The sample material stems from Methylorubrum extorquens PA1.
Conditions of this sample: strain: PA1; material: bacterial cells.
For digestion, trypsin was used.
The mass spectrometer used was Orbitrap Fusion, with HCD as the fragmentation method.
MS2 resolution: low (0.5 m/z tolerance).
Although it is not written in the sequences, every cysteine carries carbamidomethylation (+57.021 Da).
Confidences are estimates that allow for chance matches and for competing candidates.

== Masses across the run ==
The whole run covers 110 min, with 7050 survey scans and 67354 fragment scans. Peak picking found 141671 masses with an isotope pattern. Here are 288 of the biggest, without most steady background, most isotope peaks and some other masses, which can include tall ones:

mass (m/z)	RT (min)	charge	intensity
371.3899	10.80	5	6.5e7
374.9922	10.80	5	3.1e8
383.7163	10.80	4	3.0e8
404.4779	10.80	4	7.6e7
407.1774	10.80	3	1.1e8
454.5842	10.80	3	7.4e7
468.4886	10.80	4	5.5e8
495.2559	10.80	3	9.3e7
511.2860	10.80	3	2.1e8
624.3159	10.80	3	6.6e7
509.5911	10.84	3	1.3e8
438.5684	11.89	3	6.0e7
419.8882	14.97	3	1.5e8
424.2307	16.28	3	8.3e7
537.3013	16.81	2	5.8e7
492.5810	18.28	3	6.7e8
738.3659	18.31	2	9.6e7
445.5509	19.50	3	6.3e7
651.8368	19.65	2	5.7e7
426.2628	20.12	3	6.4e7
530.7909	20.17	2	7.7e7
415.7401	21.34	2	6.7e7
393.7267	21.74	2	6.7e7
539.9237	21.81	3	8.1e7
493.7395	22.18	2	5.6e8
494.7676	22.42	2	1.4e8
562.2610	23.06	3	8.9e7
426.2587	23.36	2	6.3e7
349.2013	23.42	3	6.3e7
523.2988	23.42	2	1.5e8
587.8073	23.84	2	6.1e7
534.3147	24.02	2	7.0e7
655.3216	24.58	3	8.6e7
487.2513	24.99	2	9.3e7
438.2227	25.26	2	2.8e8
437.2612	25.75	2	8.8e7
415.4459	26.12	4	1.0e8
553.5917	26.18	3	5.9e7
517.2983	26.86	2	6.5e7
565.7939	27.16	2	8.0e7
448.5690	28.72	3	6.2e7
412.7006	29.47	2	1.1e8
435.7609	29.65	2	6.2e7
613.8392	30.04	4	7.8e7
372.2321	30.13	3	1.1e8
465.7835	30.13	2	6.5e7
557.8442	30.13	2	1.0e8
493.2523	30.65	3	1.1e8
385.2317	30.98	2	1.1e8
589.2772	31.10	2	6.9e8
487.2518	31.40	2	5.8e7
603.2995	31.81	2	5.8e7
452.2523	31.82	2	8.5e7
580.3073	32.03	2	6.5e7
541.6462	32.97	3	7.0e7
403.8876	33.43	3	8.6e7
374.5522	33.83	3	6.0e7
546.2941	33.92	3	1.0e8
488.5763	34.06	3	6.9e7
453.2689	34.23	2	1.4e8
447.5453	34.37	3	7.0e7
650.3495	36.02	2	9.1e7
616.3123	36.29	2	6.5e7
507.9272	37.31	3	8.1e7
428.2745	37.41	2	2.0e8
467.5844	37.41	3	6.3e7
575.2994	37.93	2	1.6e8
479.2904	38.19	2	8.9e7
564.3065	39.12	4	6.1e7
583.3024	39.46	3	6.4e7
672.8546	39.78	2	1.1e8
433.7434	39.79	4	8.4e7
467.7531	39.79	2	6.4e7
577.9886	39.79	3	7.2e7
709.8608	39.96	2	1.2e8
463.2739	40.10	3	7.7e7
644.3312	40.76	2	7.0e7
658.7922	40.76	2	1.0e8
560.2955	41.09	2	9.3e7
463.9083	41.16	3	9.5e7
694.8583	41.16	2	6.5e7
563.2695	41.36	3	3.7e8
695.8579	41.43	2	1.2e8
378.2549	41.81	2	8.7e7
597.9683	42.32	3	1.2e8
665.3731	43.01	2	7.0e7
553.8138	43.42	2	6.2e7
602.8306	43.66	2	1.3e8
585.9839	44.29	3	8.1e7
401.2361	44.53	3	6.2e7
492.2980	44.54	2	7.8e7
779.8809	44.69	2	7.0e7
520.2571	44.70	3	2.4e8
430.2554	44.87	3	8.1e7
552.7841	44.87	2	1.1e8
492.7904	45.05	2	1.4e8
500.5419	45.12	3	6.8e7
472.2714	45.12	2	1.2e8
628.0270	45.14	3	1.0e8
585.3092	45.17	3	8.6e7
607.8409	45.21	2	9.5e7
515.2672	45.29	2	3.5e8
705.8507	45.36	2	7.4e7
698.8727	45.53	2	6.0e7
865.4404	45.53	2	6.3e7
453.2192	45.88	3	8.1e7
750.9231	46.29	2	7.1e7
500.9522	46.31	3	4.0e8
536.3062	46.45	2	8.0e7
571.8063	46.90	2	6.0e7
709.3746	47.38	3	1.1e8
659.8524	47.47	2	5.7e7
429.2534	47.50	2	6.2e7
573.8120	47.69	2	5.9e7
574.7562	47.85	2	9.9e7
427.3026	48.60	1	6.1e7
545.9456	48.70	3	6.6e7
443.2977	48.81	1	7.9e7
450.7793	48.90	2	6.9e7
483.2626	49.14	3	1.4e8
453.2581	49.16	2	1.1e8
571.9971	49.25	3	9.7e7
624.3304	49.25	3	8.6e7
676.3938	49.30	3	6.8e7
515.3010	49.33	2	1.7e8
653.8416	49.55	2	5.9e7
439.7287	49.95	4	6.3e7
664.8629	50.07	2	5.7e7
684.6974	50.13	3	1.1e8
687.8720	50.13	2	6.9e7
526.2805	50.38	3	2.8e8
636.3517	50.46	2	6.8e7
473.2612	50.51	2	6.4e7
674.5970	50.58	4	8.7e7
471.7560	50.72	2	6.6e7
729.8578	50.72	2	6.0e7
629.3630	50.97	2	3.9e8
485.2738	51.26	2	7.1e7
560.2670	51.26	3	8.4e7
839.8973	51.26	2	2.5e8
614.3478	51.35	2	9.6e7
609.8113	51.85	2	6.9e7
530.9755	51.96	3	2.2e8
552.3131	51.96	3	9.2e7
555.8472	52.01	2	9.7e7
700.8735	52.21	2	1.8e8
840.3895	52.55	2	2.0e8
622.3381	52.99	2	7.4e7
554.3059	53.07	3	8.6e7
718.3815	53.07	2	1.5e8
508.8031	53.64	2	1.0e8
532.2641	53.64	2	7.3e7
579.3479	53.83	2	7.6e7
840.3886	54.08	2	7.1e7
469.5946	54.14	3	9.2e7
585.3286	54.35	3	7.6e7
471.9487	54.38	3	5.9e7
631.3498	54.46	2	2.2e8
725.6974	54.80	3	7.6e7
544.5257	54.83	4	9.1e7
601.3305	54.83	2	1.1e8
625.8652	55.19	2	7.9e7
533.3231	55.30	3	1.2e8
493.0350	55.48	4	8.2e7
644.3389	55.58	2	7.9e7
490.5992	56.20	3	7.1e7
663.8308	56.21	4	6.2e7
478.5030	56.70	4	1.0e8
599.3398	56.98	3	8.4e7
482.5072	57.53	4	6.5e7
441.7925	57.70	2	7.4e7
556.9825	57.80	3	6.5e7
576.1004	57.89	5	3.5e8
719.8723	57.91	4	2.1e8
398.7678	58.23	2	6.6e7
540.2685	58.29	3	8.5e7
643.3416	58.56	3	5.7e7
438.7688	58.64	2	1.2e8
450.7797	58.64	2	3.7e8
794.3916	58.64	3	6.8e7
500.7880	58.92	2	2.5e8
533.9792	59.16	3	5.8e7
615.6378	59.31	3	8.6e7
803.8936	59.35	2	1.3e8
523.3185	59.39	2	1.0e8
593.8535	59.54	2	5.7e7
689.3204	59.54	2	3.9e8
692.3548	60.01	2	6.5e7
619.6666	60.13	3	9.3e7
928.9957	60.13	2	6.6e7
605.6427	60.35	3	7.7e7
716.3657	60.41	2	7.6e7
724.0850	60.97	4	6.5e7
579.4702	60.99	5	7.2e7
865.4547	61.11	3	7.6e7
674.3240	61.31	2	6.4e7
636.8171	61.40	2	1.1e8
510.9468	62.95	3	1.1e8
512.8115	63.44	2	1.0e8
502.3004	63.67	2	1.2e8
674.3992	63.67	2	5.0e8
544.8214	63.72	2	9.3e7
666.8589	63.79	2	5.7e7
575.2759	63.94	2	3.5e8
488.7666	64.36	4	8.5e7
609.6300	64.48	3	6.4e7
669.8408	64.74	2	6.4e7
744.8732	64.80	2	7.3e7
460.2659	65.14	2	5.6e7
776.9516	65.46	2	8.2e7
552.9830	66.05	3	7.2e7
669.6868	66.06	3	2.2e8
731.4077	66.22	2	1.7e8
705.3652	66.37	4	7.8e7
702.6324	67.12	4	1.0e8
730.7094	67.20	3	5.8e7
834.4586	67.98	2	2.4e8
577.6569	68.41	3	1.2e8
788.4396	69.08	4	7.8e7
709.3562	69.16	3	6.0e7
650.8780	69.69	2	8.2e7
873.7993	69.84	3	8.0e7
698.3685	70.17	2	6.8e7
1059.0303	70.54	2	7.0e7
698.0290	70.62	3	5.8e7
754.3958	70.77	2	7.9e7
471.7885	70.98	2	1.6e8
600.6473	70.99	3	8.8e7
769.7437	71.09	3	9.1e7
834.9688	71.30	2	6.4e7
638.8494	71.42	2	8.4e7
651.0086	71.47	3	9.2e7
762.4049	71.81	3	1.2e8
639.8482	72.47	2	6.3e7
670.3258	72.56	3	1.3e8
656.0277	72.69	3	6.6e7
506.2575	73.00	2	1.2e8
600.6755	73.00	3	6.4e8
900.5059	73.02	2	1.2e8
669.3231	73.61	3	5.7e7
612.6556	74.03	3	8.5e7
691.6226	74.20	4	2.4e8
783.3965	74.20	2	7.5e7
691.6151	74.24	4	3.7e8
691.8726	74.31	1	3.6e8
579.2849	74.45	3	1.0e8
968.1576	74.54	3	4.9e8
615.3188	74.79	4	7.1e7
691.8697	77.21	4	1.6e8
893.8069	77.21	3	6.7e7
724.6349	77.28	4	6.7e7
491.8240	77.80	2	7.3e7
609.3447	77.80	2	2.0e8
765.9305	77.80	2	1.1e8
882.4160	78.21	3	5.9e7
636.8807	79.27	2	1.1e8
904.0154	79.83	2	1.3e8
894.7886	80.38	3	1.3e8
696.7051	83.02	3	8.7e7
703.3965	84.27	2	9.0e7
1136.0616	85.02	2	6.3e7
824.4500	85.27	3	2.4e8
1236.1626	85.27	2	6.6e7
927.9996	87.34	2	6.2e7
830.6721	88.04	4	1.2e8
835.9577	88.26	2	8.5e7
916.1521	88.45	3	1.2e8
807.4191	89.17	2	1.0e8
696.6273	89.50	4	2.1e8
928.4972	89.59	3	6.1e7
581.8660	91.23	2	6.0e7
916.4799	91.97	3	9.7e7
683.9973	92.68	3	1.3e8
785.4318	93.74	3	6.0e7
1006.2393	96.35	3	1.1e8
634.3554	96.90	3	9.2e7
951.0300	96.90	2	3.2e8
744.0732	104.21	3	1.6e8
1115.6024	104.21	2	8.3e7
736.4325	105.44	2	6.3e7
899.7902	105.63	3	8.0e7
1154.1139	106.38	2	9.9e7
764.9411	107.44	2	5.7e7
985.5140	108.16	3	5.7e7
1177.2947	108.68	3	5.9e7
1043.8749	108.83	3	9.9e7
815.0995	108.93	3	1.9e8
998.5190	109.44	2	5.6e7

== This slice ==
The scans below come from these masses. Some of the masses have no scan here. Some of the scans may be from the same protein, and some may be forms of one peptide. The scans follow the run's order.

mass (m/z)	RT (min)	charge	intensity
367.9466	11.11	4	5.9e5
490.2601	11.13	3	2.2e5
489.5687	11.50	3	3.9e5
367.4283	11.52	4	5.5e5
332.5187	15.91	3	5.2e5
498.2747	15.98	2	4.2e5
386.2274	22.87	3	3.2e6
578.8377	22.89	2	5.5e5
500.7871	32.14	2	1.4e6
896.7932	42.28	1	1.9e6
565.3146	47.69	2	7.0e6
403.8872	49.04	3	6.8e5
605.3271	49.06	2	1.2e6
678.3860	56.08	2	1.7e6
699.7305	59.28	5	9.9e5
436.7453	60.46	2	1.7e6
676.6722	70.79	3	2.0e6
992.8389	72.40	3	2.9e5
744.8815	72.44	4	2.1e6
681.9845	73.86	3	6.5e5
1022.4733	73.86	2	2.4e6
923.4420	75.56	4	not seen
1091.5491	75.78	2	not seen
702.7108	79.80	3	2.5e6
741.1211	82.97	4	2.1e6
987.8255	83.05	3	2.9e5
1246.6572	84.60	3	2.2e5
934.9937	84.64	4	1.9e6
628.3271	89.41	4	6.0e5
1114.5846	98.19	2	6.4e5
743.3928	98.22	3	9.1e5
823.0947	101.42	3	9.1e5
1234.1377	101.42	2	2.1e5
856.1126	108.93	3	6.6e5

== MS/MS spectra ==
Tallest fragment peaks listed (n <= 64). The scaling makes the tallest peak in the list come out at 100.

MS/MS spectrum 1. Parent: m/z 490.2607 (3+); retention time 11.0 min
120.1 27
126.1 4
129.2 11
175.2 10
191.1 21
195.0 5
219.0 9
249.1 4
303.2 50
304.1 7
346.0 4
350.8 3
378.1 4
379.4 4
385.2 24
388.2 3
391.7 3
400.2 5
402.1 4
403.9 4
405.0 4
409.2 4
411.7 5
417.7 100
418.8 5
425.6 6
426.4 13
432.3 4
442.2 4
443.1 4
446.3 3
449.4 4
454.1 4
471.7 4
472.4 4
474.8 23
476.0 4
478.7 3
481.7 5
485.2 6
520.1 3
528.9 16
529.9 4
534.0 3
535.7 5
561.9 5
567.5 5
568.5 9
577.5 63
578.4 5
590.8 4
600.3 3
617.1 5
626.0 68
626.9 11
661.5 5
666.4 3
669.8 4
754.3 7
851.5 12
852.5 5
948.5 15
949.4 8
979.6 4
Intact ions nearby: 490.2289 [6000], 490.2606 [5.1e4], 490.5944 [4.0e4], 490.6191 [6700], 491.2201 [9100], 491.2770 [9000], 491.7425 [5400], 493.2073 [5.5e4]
Top hit: FAPPPRGQEADKR 99%
Interpreted peaks: imm F (120.1); y1 (175.2); a2 (191.1); b2 (219.0); y2 (303.2); a4 or y10³⁺ (385.2); y3-H2O (400.2); b8²⁺ (426.4); y9²⁺ (528.9); y10-H2O²⁺ (568.5); y10²⁺ (577.5); y5-H2O (600.3); y11²⁺ (626.0); y12²⁺ (661.5); b6 (666.4); b8 (851.5); b8 M+1 (852.5)

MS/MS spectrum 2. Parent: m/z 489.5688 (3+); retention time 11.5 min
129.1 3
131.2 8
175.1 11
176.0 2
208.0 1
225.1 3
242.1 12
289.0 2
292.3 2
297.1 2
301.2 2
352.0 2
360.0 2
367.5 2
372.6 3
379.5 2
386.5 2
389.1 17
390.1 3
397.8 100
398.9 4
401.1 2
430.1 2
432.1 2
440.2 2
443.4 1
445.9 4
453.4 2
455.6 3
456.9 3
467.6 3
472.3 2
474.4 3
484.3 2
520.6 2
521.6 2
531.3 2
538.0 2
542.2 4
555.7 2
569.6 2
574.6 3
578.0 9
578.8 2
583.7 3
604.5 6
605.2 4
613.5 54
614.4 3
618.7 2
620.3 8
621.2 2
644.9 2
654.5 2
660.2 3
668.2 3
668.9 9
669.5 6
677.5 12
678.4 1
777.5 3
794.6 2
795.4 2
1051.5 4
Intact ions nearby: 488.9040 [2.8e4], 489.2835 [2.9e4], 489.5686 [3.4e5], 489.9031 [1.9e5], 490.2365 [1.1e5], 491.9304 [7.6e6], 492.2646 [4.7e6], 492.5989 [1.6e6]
Top hit: IQANMDPNHRDR 99%
Interpreted peaks: y1 (175.1); b2-NH3 (225.1); b2 (242.1); y6-H2O²⁺ or y6-NH3²⁺ (389.1); y6²⁺ (397.8); y9²⁺ (578.0); y10²⁺ (613.5); y11²⁺ (677.5)

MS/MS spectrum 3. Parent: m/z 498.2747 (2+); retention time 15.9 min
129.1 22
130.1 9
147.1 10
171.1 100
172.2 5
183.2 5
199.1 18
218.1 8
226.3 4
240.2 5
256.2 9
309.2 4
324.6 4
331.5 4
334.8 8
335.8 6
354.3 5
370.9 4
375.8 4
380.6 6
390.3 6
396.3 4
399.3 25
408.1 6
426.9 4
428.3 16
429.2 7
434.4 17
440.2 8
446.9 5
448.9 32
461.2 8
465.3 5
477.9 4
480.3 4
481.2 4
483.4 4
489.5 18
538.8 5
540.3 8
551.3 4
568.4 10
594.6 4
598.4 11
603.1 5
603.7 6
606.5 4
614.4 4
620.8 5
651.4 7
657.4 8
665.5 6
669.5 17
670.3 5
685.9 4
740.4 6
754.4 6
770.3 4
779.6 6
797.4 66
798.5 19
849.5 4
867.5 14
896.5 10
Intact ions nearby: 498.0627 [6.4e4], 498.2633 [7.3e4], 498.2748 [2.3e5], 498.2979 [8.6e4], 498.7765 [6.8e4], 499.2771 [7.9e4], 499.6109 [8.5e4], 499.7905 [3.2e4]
Top hit: VVGAAHAGWK 99%
Interpreted peaks: y1-H2O (129.1); y1 (147.1); a2 (171.1); b2 (199.1); b3 (256.2); b4-H2O (309.2); y3 (390.3); y8²⁺ (399.3); y9²⁺ (448.9); y4 (461.2); p-H2O²⁺ (489.5); y5 (598.4); y6-H2O (651.4); y6 (669.5); y6 M+1 (670.3); y7 (740.4); y8 (797.4); y8 M+1 (798.5); b9 (849.5); y9 (896.5)

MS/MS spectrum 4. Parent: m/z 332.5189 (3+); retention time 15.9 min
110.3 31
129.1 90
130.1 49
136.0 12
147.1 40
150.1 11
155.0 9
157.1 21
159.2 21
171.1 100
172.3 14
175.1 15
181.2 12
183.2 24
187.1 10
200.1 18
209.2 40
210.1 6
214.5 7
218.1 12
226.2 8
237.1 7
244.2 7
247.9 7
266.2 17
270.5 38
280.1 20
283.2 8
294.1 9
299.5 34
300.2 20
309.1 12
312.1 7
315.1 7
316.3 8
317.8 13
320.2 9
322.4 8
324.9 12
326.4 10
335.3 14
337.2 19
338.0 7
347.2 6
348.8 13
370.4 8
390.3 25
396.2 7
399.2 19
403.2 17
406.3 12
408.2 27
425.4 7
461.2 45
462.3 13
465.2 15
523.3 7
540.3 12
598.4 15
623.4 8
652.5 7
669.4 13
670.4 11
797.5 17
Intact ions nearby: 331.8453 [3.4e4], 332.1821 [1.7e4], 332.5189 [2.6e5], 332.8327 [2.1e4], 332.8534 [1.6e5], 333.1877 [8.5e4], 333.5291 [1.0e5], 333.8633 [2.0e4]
Same neutral mass as scan 3, at another charge and at about the same time. The peaks in common include that scan's y1, y3, y4, y5, y6, y8 and y8²⁺.
Top hit: VVGAAHAGWK 99%
Interpreted peaks: imm H (110.3); y1-H2O (129.1); y1 (147.1); imm W (159.2); a2 (171.1); b2-H2O (181.2); y5²⁺ or y9³⁺ (299.5); b4-H2O (309.1); y2-H2O (315.1); y2-NH3 (316.3); y6²⁺ (335.3); y3 (390.3); y8²⁺ (399.2); b9²⁺ (425.4); y4 (461.2); y4 M+1 (462.3); y5 (598.4); y6 (669.4); y8 (797.5)

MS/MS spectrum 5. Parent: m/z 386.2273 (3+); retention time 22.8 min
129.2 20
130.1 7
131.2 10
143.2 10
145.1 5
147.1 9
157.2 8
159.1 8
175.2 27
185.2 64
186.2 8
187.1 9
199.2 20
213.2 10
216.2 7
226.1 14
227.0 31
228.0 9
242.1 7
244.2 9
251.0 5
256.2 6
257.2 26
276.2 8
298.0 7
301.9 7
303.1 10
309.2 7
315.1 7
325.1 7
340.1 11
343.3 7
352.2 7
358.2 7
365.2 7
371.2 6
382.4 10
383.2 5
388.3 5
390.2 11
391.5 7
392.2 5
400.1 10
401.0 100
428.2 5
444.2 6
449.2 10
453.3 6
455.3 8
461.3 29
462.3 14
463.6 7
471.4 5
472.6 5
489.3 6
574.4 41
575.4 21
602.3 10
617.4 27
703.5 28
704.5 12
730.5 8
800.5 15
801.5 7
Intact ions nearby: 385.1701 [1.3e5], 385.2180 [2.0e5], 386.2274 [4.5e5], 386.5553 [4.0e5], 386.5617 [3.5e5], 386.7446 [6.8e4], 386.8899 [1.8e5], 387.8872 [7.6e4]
Top hit: LVGSPELASKR 99%
Interpreted peaks: y1-H2O (157.2); y1 (175.2); a2 (185.2); b2 (213.2); y2 (303.1); y6²⁺ (352.2); y3 (390.2); y7²⁺ (401.0); y4 (461.3); y5 (574.4); y5 M+1 (575.4); y6 (703.5); y6 M+1 (704.5); y7 (800.5); y7 M+1 (801.5)

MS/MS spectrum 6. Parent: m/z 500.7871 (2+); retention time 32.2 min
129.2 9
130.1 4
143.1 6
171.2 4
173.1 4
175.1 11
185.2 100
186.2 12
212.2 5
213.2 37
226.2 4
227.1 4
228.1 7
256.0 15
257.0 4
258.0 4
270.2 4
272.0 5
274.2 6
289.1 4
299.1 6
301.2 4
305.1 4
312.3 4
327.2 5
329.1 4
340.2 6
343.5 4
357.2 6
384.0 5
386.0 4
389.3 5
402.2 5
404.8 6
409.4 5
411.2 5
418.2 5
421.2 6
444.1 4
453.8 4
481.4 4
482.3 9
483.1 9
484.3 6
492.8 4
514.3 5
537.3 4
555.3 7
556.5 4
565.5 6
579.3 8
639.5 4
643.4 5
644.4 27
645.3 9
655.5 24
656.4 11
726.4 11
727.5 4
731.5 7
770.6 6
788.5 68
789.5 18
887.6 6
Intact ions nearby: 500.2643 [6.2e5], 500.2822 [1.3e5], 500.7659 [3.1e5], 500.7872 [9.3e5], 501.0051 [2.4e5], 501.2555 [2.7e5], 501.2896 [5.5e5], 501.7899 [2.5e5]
Compared with scan 5, the neutral mass is about 156.10 Da lighter. The peaks in common include that scan's b2. Moved by the same mass: that scan's y4 to 305.1 (y3 here), y5 to 418.2 (y4 here), y7 to 644.4 (y6 here).
Top hit: LVGSPELASK 99%
Interpreted peaks: y1-H2O (129.2); a2 (185.2); b2 (213.2); b3 (270.2); y3 (305.1); b4 (357.2); y4 (418.2); a6 (555.3); y6 (644.4); y6 M+1 (645.3); y7 (731.5); y8 (788.5); y8 M+1 (789.5); y9 (887.6)

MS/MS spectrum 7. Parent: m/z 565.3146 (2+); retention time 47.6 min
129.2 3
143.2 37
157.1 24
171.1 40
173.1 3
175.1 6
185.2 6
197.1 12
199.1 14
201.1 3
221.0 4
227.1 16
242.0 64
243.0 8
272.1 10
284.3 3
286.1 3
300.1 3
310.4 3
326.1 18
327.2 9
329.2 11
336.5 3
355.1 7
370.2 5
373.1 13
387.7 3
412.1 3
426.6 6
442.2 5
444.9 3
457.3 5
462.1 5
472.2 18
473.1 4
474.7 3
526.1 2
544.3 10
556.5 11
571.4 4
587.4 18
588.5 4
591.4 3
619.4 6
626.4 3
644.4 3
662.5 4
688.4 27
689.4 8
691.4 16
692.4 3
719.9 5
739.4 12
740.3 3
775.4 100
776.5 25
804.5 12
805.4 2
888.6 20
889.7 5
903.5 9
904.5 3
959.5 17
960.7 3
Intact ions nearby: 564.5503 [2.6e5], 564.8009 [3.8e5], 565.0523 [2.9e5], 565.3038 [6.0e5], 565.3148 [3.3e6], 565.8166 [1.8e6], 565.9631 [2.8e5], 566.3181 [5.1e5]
Top hit: GLAISTDVTPR 99%
Interpreted peaks: a2 (143.2); y1-H2O (157.1); b2 (171.1); y1 (175.1); b3 (242.0); y2 (272.1); y3 (373.1); b5 (442.2); y8²⁺ (444.9); y4 (472.2); y4 M+1 (473.1); p-H2O²⁺ (556.5); y5 (587.4); y5 M+1 (588.5); y6 (688.4); y6 M+1 (689.4); b8-H2O (739.4); b8-H2O M+1 (740.3); y7 (775.4); y7 M+1 (776.5); y8 (888.6); y8 M+1 (889.7); y9 (959.5); y9 M+1 (960.7)

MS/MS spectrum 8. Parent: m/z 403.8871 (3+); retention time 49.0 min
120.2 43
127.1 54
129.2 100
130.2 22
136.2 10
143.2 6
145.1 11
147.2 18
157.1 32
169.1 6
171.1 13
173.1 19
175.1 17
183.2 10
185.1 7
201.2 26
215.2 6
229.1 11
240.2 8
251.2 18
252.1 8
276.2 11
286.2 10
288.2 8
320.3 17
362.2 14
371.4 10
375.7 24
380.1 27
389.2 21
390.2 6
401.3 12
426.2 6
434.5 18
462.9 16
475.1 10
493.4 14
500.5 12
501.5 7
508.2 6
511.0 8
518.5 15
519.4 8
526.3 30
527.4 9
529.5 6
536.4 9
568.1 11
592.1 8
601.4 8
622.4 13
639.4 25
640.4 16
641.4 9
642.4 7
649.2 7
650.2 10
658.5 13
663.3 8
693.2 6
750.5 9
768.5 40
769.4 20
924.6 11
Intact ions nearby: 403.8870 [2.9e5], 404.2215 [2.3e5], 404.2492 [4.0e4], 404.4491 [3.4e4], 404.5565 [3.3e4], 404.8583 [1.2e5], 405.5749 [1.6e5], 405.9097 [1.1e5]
Top hit: GDLGVELHLEK 99%
Interpreted peaks: y1-H2O (129.2); a2 (145.1); y1 (147.2); b2 (173.1); y2 (276.2); b3 (286.2); y5²⁺ (320.3); y3 (389.2); y3 M+1 (390.2); y7²⁺ (434.5); y8²⁺ (462.9); y4 (526.3); y4 M+1 (527.4); y5-NH3 (622.4); y5 (639.4); y6-H2O (750.5); y6 (768.5); y6 M+1 (769.4); y8 (924.6)

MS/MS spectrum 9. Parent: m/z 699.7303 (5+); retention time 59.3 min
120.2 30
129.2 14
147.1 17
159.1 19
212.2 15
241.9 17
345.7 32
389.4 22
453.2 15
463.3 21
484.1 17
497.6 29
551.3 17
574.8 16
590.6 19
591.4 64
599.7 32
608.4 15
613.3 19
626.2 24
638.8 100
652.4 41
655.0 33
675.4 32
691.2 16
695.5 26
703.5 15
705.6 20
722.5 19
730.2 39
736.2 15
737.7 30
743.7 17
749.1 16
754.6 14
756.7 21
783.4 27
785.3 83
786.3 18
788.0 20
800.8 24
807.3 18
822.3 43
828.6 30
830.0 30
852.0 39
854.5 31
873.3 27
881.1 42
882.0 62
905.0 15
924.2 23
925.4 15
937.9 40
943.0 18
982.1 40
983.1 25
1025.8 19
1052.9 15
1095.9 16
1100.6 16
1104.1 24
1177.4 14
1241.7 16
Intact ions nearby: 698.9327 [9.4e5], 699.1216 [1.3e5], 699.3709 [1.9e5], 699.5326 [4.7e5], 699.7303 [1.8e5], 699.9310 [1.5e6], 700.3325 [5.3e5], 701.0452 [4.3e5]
Top hit: DGIHGATMASAEFDESSESKRPTVQVGDPFAEK with an M+1 precursor 99%
Interpreted peaks: imm F (120.2); y1-H2O (129.2); y1 (147.1); b4²⁺ (212.2); b6 (551.3); y5 (591.4); b7 (652.4); y18³⁺ (655.0); y13²⁺ (722.5); b8 (783.4); y21³⁺ (785.3); y23³⁺ (852.0); b9 (854.5); y24³⁺ (881.1); y17²⁺ (937.9); y21²⁺ (1177.4); y22²⁺ (1241.7)

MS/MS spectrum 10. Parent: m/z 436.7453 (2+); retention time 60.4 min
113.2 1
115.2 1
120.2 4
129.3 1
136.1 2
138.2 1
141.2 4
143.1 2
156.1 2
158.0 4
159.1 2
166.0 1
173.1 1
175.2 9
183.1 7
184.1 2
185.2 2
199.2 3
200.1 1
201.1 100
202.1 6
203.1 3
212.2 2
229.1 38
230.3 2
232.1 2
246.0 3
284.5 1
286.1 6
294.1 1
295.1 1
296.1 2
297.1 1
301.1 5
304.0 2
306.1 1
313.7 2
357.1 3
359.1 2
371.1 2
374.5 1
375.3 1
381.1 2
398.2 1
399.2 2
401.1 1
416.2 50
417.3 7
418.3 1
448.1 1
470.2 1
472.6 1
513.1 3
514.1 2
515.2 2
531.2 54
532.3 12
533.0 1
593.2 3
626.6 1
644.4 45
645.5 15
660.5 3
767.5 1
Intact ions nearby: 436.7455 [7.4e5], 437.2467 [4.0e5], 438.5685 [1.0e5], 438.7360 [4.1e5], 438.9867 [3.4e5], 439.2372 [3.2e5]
Top hit: DLIDGLAR 99%
Interpreted peaks: y1-NH3 (158.0); y1 (175.2); a2 (201.1); b2 (229.1); y2 (246.0); y4-NH3 (399.2); y4 (416.2); y4 M+1 (417.3); y5 (531.2); y5 M+1 (532.3); y6 (644.4); y6 M+1 (645.5)

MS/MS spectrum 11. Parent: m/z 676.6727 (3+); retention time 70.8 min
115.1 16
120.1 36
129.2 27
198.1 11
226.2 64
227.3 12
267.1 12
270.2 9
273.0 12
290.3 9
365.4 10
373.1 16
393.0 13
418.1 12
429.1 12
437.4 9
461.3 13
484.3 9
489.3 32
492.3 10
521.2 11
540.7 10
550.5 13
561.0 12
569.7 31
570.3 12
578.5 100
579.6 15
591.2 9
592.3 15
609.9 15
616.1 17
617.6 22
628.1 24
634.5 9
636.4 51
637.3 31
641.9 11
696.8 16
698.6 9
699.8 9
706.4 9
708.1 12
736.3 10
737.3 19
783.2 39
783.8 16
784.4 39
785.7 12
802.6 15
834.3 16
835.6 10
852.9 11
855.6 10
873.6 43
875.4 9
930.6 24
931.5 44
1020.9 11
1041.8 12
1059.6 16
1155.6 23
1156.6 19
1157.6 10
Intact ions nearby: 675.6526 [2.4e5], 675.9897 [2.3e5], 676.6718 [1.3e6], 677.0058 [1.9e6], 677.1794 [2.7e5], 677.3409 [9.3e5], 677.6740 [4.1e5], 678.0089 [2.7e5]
Top hit: TGKPMSLSAPQFFFAQDR 90%
Interpreted peaks: imm F (120.1); b3-NH3 (270.2); y2 (290.3); b9²⁺ (437.4); y4 (489.3); y9²⁺ (578.5); y5 (636.4); b13²⁺ (696.8); y6 (783.2); b8-H2O (784.4); b8 (802.6); b9-H2O (855.6); b9 (873.6); y7 (930.6); y9 (1155.6); y9 M+1 (1156.6)

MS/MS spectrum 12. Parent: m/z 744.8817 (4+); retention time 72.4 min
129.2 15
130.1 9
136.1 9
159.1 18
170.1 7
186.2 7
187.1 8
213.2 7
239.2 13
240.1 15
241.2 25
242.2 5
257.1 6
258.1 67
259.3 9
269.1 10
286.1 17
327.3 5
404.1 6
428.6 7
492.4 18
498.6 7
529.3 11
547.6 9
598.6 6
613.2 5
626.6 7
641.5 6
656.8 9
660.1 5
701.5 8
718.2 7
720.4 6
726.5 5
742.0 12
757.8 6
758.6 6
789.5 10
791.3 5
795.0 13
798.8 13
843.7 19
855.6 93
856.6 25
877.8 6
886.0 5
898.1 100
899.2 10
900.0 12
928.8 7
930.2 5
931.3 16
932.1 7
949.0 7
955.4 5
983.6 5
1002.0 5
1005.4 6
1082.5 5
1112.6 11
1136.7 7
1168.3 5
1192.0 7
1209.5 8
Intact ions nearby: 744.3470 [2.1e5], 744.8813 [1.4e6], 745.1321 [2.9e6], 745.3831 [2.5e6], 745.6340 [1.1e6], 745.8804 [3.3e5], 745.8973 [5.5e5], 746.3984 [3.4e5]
Top hit: WVYEQYDHFILGNTVQKPGGDAAIVR 99%
Interpreted peaks: imm Y (136.1); imm W (159.1); y2-NH3 (257.1); a2 (258.1); b2 (286.1); y10²⁺ (492.4); y5 (529.3); y13²⁺ (656.8); y7 (701.5); y15²⁺ (742.0); y16-H2O²⁺ (789.5); y16²⁺ (798.8); y23³⁺ (843.7); y9 (855.6); y9 M+1 (856.6); y24³⁺ (898.1); y10 (983.6)

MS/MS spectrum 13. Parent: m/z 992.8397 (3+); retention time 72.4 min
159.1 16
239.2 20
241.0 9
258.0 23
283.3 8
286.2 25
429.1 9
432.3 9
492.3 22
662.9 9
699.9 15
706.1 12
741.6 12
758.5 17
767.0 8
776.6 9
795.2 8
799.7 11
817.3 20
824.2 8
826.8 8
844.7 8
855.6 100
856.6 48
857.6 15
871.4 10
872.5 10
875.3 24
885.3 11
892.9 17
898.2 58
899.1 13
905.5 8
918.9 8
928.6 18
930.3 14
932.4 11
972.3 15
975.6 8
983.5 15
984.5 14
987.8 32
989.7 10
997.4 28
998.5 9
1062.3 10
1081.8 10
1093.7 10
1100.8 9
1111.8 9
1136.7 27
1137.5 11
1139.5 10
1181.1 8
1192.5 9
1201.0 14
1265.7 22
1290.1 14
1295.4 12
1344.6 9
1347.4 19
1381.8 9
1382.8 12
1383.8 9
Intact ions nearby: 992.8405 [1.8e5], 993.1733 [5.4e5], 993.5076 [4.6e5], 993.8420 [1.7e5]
Same neutral mass as scan 12, at another charge and at about the same time. The peaks in common include that scan's b2, y9, y10, y10²⁺ and y24³⁺.
Top hit: WVYEQYDHFILGNTVQKPGGDAAIVR 90%
Interpreted peaks: imm W (159.1); b2 (286.2); y10²⁺ (492.3); y8 (758.5); b12²⁺ (776.6); y9 (855.6); y9 M+1 (856.6); y24³⁺ (898.2); y18²⁺ (928.6); y10 (983.5); y19²⁺ or b16²⁺ (997.4); y11 (1111.8); b10 (1381.8)

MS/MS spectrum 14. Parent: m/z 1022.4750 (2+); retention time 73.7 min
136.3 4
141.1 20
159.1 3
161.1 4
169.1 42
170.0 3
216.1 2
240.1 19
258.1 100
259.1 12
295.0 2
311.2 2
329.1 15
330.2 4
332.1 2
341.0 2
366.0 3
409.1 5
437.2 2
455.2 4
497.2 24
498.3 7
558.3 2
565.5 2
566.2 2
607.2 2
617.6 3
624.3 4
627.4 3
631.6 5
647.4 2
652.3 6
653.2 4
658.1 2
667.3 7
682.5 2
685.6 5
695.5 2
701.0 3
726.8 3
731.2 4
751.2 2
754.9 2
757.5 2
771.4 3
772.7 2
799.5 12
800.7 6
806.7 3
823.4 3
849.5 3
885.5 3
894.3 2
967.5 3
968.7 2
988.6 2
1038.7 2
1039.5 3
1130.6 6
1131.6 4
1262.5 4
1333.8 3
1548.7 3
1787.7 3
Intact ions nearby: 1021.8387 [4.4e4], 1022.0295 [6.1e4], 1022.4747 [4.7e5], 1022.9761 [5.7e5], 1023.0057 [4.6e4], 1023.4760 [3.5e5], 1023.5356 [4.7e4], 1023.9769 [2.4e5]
Top hit: AAHEGWFPAYMASQPAAPAA 99%
Interpreted peaks: imm Y (136.3); imm W (159.1); y2 (161.1); y3-H2O (240.1); y3 (258.1); y4-H2O (311.2); y4 (329.1); b4 (409.1); y6 (497.2); y6 M+1 (498.3); y7-H2O (607.2); a6 (624.3); b6 (652.3); a7 (771.4); b7 (799.5); b9 (967.5); b9 M+1 (968.7)

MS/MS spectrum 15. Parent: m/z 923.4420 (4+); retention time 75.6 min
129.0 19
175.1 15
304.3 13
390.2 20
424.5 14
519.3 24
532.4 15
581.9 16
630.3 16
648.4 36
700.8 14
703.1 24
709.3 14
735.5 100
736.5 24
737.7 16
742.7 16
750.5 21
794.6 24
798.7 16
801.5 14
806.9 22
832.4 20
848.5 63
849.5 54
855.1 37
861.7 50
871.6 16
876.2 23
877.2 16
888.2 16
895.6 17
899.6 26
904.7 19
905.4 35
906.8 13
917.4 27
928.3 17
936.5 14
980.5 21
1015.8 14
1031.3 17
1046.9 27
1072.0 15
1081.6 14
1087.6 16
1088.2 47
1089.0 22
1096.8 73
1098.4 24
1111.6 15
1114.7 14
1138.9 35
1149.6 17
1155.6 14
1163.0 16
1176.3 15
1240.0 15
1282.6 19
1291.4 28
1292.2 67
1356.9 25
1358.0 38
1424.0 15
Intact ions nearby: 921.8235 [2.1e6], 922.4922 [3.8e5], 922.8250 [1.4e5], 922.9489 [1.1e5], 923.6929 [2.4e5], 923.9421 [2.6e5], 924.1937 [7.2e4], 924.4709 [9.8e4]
Top hit: GDLGVELHLEKVPTREEGMTPYEMMLSESQER 90%
Interpreted peaks: y1 (175.1); y2 (304.3); y4 (519.3); b10²⁺ (532.4); y5-H2O (630.3); y5 (648.4); y6 (735.5); y6 M+1 (736.5); y12²⁺ (750.5); y7 (848.5); b29³⁺ or b20-H2O²⁺ (1087.6); b20²⁺ (1096.8); b23²⁺ (1291.4); b24²⁺ (1356.9)

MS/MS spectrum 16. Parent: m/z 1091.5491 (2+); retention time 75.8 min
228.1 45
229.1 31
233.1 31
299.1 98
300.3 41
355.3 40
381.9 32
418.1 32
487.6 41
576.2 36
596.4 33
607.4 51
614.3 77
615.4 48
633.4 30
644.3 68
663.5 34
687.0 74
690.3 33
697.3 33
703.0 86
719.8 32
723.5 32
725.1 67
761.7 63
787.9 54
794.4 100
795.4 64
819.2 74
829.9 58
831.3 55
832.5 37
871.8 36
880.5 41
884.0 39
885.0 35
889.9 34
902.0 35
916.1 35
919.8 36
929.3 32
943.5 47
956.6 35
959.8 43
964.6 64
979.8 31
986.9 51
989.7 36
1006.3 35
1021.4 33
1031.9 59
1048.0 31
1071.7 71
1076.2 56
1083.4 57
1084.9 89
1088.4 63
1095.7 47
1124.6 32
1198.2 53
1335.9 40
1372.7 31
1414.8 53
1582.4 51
Top hit: (carb)-AIADEAYAGDVVGIPNHGTLR 40%; or none of these 60%
Interpreted peaks: b2 (228.1); b3 (299.1); b6 (614.3); y6 (697.3); y7 (794.4); y7 M+1 (795.4); y9 (964.6)

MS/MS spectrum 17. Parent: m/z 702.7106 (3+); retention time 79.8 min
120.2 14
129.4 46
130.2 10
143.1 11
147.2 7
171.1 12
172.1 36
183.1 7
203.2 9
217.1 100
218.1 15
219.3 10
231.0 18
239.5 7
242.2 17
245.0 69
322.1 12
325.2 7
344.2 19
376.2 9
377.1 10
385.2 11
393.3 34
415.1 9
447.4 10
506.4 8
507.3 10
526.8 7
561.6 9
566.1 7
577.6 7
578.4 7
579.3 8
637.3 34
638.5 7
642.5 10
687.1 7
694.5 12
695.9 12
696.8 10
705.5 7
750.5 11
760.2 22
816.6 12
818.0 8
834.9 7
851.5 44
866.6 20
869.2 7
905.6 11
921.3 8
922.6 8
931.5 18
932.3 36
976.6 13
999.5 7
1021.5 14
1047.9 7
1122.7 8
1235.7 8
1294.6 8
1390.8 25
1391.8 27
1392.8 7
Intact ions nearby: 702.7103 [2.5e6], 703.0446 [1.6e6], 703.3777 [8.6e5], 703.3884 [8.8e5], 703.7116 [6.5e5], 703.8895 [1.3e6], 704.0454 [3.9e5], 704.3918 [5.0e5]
Top hit: MLMVLKPGMEAEAQAIFVK 99%
Interpreted peaks: imm F (120.2); y1 (147.2); a2 (217.1); b2 (245.0); b3 (376.2); y3 (393.3); y4 (506.4); y14³⁺ (507.3); b10²⁺ (566.1); y5 (577.6); y13-H2O²⁺ (687.1); y13²⁺ (695.9); y6 (705.5); y14²⁺ (760.2); y15²⁺ (816.6); y8 (905.6); y9 (976.6); y13 (1390.8); y13 M+1 (1391.8)

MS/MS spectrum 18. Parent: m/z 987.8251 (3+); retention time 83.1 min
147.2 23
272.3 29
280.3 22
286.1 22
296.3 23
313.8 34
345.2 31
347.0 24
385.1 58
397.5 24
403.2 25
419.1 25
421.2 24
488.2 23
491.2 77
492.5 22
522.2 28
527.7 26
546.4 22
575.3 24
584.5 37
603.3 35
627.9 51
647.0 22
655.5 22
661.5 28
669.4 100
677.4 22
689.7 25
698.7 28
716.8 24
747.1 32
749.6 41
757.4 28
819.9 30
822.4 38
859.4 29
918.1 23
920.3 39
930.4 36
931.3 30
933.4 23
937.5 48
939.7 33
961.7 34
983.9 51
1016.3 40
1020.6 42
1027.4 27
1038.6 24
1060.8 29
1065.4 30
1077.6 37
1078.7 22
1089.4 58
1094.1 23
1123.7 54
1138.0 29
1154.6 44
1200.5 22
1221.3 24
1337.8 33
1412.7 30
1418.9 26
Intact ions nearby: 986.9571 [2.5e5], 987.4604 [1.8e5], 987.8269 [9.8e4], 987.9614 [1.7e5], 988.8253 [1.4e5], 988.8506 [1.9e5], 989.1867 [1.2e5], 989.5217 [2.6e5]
Top hit: ALVGREPTLTELGIVSAMWNEHCSYK 90%
Interpreted peaks: y1 (147.2); b6²⁺ (313.8); b11²⁺ (584.5); y9²⁺ (627.9); b13²⁺ (669.4); y5-NH3 (677.4); y19³⁺ (747.1); y21³⁺ (822.4); b18²⁺ (920.3); y7 (937.5); b10-H2O (1020.6); b10 (1038.6); y8 (1123.7); b13 (1337.8); y11 (1412.7)

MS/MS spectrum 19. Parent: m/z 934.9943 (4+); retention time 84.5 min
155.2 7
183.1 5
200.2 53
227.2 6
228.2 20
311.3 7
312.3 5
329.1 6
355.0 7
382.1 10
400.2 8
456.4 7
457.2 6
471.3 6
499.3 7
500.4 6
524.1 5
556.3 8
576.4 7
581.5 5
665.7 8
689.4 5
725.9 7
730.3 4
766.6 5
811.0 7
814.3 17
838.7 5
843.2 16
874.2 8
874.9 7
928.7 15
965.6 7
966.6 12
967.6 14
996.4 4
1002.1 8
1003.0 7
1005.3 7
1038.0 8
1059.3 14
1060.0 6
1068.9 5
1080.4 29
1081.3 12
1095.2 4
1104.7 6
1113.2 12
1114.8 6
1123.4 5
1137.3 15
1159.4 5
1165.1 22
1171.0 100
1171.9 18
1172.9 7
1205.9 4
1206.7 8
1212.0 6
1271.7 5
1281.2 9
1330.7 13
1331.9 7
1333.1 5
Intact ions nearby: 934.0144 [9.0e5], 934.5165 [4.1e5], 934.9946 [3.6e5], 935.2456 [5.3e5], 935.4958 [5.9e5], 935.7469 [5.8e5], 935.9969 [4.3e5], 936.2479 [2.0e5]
Top hit: NITAVGARPLAITDNLNFGNPEKPEVMGQLVGCLK 99%
Interpreted peaks: a2 (200.2); b2 (228.2); b3-H2O (311.3); b3 (329.1); b4 (400.2); a5 (471.3); b5 (499.3); b6 (556.3); y5 (576.4); y12²⁺ (665.7); y6 (689.4); b16²⁺ (811.0); y15²⁺ (843.2); y17²⁺ (928.7); a10 (965.6); y18²⁺ (1002.1); y28³⁺ (1038.0); y19²⁺ (1059.3); y30³⁺ (1080.4); y32³⁺ (1137.3); y33³⁺ (1171.0); y23-H2O²⁺ (1271.7); y12 (1330.7); y12 M+1 (1331.9)

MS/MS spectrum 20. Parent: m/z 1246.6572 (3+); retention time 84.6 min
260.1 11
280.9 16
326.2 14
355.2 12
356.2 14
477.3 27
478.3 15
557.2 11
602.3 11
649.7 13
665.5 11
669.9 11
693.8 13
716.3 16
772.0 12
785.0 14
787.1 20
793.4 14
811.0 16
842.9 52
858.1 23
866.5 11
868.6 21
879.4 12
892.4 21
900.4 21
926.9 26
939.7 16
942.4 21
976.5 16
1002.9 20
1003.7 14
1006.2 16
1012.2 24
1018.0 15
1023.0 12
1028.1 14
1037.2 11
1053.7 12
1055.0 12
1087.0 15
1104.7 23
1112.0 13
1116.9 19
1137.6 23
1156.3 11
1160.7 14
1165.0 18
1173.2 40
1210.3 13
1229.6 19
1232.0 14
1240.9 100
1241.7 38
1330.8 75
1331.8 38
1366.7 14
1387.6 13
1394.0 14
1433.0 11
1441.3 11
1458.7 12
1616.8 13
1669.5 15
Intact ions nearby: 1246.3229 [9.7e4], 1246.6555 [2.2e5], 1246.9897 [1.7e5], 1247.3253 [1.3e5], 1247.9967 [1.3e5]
Top hit: NITAVGARPLAITDNLNFGNPEKPEVMGQLVGCLK with an M+1 precursor 30%; or none of these 70%
Interpreted peaks: y2 (260.1); y4 (477.3); b16²⁺ (811.0); y15²⁺ (842.9); y10 (1104.7); y12 (1330.8); y12 M+1 (1331.8); b26²⁺ (1366.7); b14 (1394.0); y13 (1458.7); y31²⁺ (1669.5)

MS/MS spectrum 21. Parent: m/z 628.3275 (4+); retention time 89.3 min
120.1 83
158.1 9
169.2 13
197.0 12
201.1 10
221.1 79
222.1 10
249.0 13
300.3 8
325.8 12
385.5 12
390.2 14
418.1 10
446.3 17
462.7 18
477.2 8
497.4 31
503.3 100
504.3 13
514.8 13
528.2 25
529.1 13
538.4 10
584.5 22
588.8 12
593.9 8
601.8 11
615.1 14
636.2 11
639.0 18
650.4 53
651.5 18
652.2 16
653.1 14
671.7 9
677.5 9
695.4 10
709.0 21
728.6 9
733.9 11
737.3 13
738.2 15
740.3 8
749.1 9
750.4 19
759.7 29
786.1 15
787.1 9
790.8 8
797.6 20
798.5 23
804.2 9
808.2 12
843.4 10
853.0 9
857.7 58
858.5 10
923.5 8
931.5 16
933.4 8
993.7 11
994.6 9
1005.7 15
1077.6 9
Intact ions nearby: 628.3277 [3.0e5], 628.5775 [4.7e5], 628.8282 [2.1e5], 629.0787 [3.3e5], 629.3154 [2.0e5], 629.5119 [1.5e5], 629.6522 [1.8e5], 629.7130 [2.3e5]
Top hit: TFDLEAFREGHLTPVFFGSALR 99%
Interpreted peaks: imm F (120.1); a2 (221.1); b2 (249.0); y6²⁺ (325.8); y4 (446.3); b4 (477.2); y9²⁺ (497.4); y5 (503.3); y5 M+1 (504.3); y6 (650.4); y6 M+1 (651.5); b11²⁺ (652.2); b6 (677.5); b12²⁺ (709.0); b13²⁺ (759.7); y7 (797.6); b14²⁺ (808.2); b15²⁺ (857.7); y9 (993.7); y9 M+1 (994.6); y10-NH3 (1077.6)

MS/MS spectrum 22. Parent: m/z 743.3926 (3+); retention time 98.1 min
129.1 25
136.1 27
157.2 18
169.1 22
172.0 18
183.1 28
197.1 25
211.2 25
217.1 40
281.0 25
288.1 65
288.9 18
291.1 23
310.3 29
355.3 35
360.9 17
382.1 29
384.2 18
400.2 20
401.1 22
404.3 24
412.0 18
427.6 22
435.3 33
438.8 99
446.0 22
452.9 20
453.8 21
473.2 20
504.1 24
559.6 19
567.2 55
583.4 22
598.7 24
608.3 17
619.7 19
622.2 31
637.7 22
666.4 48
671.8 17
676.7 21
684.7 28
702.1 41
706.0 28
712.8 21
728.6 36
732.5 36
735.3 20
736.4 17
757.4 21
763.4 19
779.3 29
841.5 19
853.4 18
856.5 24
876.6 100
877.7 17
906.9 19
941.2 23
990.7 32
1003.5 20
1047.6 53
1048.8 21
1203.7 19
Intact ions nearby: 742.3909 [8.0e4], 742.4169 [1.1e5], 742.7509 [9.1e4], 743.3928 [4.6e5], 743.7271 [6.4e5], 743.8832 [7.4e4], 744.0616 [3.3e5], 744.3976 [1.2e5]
Top hit: TDAIFYAAATGVGNPIVYLGSK 99%
Interpreted peaks: y1-H2O (129.1); imm Y (136.1); b2 (217.1); b3 (288.1); y3 (291.1); b4 (401.1); y4 (404.3); y8²⁺ (438.8); y5 (567.2); b13²⁺ (619.7); y6 (666.4); b14²⁺ (676.7); y7 (779.3); b8 (853.4); y8 (876.6); y8 M+1 (877.7); y9 (990.7); y10 (1047.6); y12 (1203.7)

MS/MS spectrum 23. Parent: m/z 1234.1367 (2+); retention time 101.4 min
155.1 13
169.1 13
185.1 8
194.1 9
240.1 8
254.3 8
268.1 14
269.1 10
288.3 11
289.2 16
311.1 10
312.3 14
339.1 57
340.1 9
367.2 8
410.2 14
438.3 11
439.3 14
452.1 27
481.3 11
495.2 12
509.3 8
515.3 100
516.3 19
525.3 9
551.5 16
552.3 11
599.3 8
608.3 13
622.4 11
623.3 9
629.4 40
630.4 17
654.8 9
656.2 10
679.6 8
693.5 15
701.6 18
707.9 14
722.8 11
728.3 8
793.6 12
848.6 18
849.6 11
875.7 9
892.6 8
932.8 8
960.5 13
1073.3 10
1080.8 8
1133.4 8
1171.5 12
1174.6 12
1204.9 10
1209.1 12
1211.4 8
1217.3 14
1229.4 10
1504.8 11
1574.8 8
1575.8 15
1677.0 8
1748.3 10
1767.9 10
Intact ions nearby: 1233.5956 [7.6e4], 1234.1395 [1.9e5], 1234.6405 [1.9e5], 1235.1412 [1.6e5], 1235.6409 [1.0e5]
Top hit: VPGLALGIATADCGPILFADPENR 99%
Interpreted peaks: a2 (169.1); b3 (254.3); y2 (289.2); a4 (339.1); b4 (367.2); a5 (410.2); b5 (438.3); y4 (515.3); y4 M+1 (516.3); b6 (551.5); b7 (608.3); a8 (693.5); y7 (848.6); y7 M+1 (849.6); b10-H2O (875.7); y10 (1171.5); y14 (1574.8)

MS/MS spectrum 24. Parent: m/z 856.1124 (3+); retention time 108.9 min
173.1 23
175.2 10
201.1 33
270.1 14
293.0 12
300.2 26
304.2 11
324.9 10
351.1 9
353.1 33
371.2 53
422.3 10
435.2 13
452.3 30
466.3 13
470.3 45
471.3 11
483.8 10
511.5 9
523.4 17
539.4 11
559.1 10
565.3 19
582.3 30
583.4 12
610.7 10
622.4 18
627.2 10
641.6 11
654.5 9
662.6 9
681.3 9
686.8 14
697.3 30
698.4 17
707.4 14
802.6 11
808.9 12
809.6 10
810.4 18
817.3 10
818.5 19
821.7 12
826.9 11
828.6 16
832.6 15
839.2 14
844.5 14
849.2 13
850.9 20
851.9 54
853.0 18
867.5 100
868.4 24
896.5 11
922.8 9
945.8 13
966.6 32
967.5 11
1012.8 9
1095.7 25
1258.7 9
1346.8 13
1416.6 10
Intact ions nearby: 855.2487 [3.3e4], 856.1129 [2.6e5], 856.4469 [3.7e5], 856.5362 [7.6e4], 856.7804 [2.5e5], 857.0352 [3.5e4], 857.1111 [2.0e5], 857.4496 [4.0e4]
Top hit: SIVAVLGPTIAQASYEVGLDFMER 99%
Interpreted peaks: a2 (173.1); y1 (175.2); b2 (201.1); b3 (300.2); y2 (304.2); b4 (371.2); y3 (435.2); b5-H2O (452.3); b5 (470.3); b5 M+1 (471.3); y8²⁺ (483.8); b6-H2O or y4-NH3 (565.3); y4 (582.3); b7-H2O (622.4); y5 (697.3); y5 M+1 (698.4); y6 (810.4); y7 (867.5); y7 M+1 (868.4); y8 (966.6); y8 M+1 (967.5); y9 (1095.7); y10 (1258.7); y12 (1416.6)

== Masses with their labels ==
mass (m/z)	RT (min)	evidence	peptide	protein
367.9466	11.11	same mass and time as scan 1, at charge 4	FAPPPRGQEADKR	prfC
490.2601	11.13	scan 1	FAPPPRGQEADKR	prfC
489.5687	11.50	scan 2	IQANMDPNHRDR	prfC
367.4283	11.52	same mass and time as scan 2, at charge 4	IQANMDPNHRDR	prfC
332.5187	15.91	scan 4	VVGAAHAGWK	Purine nucleoside phosphorylase (A0A1S1NL50)
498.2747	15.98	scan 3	VVGAAHAGWK	Purine nucleoside phosphorylase (A0A1S1NL50)
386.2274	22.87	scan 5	LVGSPELASKR	purL
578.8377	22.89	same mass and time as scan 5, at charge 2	LVGSPELASKR	purL
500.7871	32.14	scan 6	LVGSPELASK	purL
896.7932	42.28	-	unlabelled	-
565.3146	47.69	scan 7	GLAISTDVTPR	purL
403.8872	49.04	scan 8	GDLGVELHLEK	purL
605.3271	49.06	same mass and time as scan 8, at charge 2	GDLGVELHLEK	purL
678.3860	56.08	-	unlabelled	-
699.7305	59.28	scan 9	DGIHGATMASAEFDESSESKRPTVQVGDPFAEK with an M+1 precursor	purL
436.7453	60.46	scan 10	DLIDGLAR	prfC
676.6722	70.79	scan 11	TGKPMSLSAPQFFFAQDR	prfC
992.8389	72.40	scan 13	WVYEQYDHFILGNTVQKPGGDAAIVR	purL
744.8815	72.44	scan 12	WVYEQYDHFILGNTVQKPGGDAAIVR	purL
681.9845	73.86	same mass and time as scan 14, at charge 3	AAHEGWFPAYMASQPAAPAA	purL
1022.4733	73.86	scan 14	AAHEGWFPAYMASQPAAPAA	purL
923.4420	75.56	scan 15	GDLGVELHLEKVPTREEGMTPYEMMLSESQER	purL
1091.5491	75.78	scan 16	(carb)-AIADEAYAGDVVGIPNHGTLR (only a guess)	prfC, if the peptide is right
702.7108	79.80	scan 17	MLMVLKPGMEAEAQAIFVK	purL
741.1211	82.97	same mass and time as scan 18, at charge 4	ALVGREPTLTELGIVSAMWNEHCSYK	purL
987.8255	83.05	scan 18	ALVGREPTLTELGIVSAMWNEHCSYK	purL
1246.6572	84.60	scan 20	NITAVGARPLAITDNLNFGNPEKPEVMGQLVGCLK with an M+1 precursor (only a guess)	purL, if the peptide is right
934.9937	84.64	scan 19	NITAVGARPLAITDNLNFGNPEKPEVMGQLVGCLK	purL
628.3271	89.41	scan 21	TFDLEAFREGHLTPVFFGSALR	prfC
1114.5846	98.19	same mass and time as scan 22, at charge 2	TDAIFYAAATGVGNPIVYLGSK	purL
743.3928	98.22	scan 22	TDAIFYAAATGVGNPIVYLGSK	purL
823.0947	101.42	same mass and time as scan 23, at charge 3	VPGLALGIATADCGPILFADPENR	Purine nucleoside phosphorylase (A0A1S1NL50)
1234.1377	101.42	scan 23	VPGLALGIATADCGPILFADPENR	Purine nucleoside phosphorylase (A0A1S1NL50)
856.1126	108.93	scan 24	SIVAVLGPTIAQASYEVGLDFMER	Purine nucleoside phosphorylase (A0A1S1NL50)

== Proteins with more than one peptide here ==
- Scans 1, 2, 10, 11 and 21: 5 peptides of Peptide chain release factor 3 (prfC, A0A1S1P0P6, Methylorubrum extorquens). These scans cover residues 245-266, 272-292, 308-319 and 341-358 of its 539 residues. Scan 16 may belong here too.
- Scans 3, 4, 23 and 24: 3 peptides of Purine nucleoside phosphorylase (BK022_26930, A0A1S1NL50, Methylorubrum extorquens). These scans cover residues 97-130 and 153-176 of its 255 residues.
- Scans 5, 6, 7, 8, 9, 12, 13, 14, 15, 17, 18, 19 and 22: 12 peptides of Phosphoribosylformylglycinamidine synthase subunit PurL (purL, A0AAX3WEU2, Methylorubrum extorquens). These scans cover residues 28-53, 191-212, 216-248, 285-335, 407-443, 450-460, 480-514 and 722-741 of its 741 residues. Scan 20 may belong here too.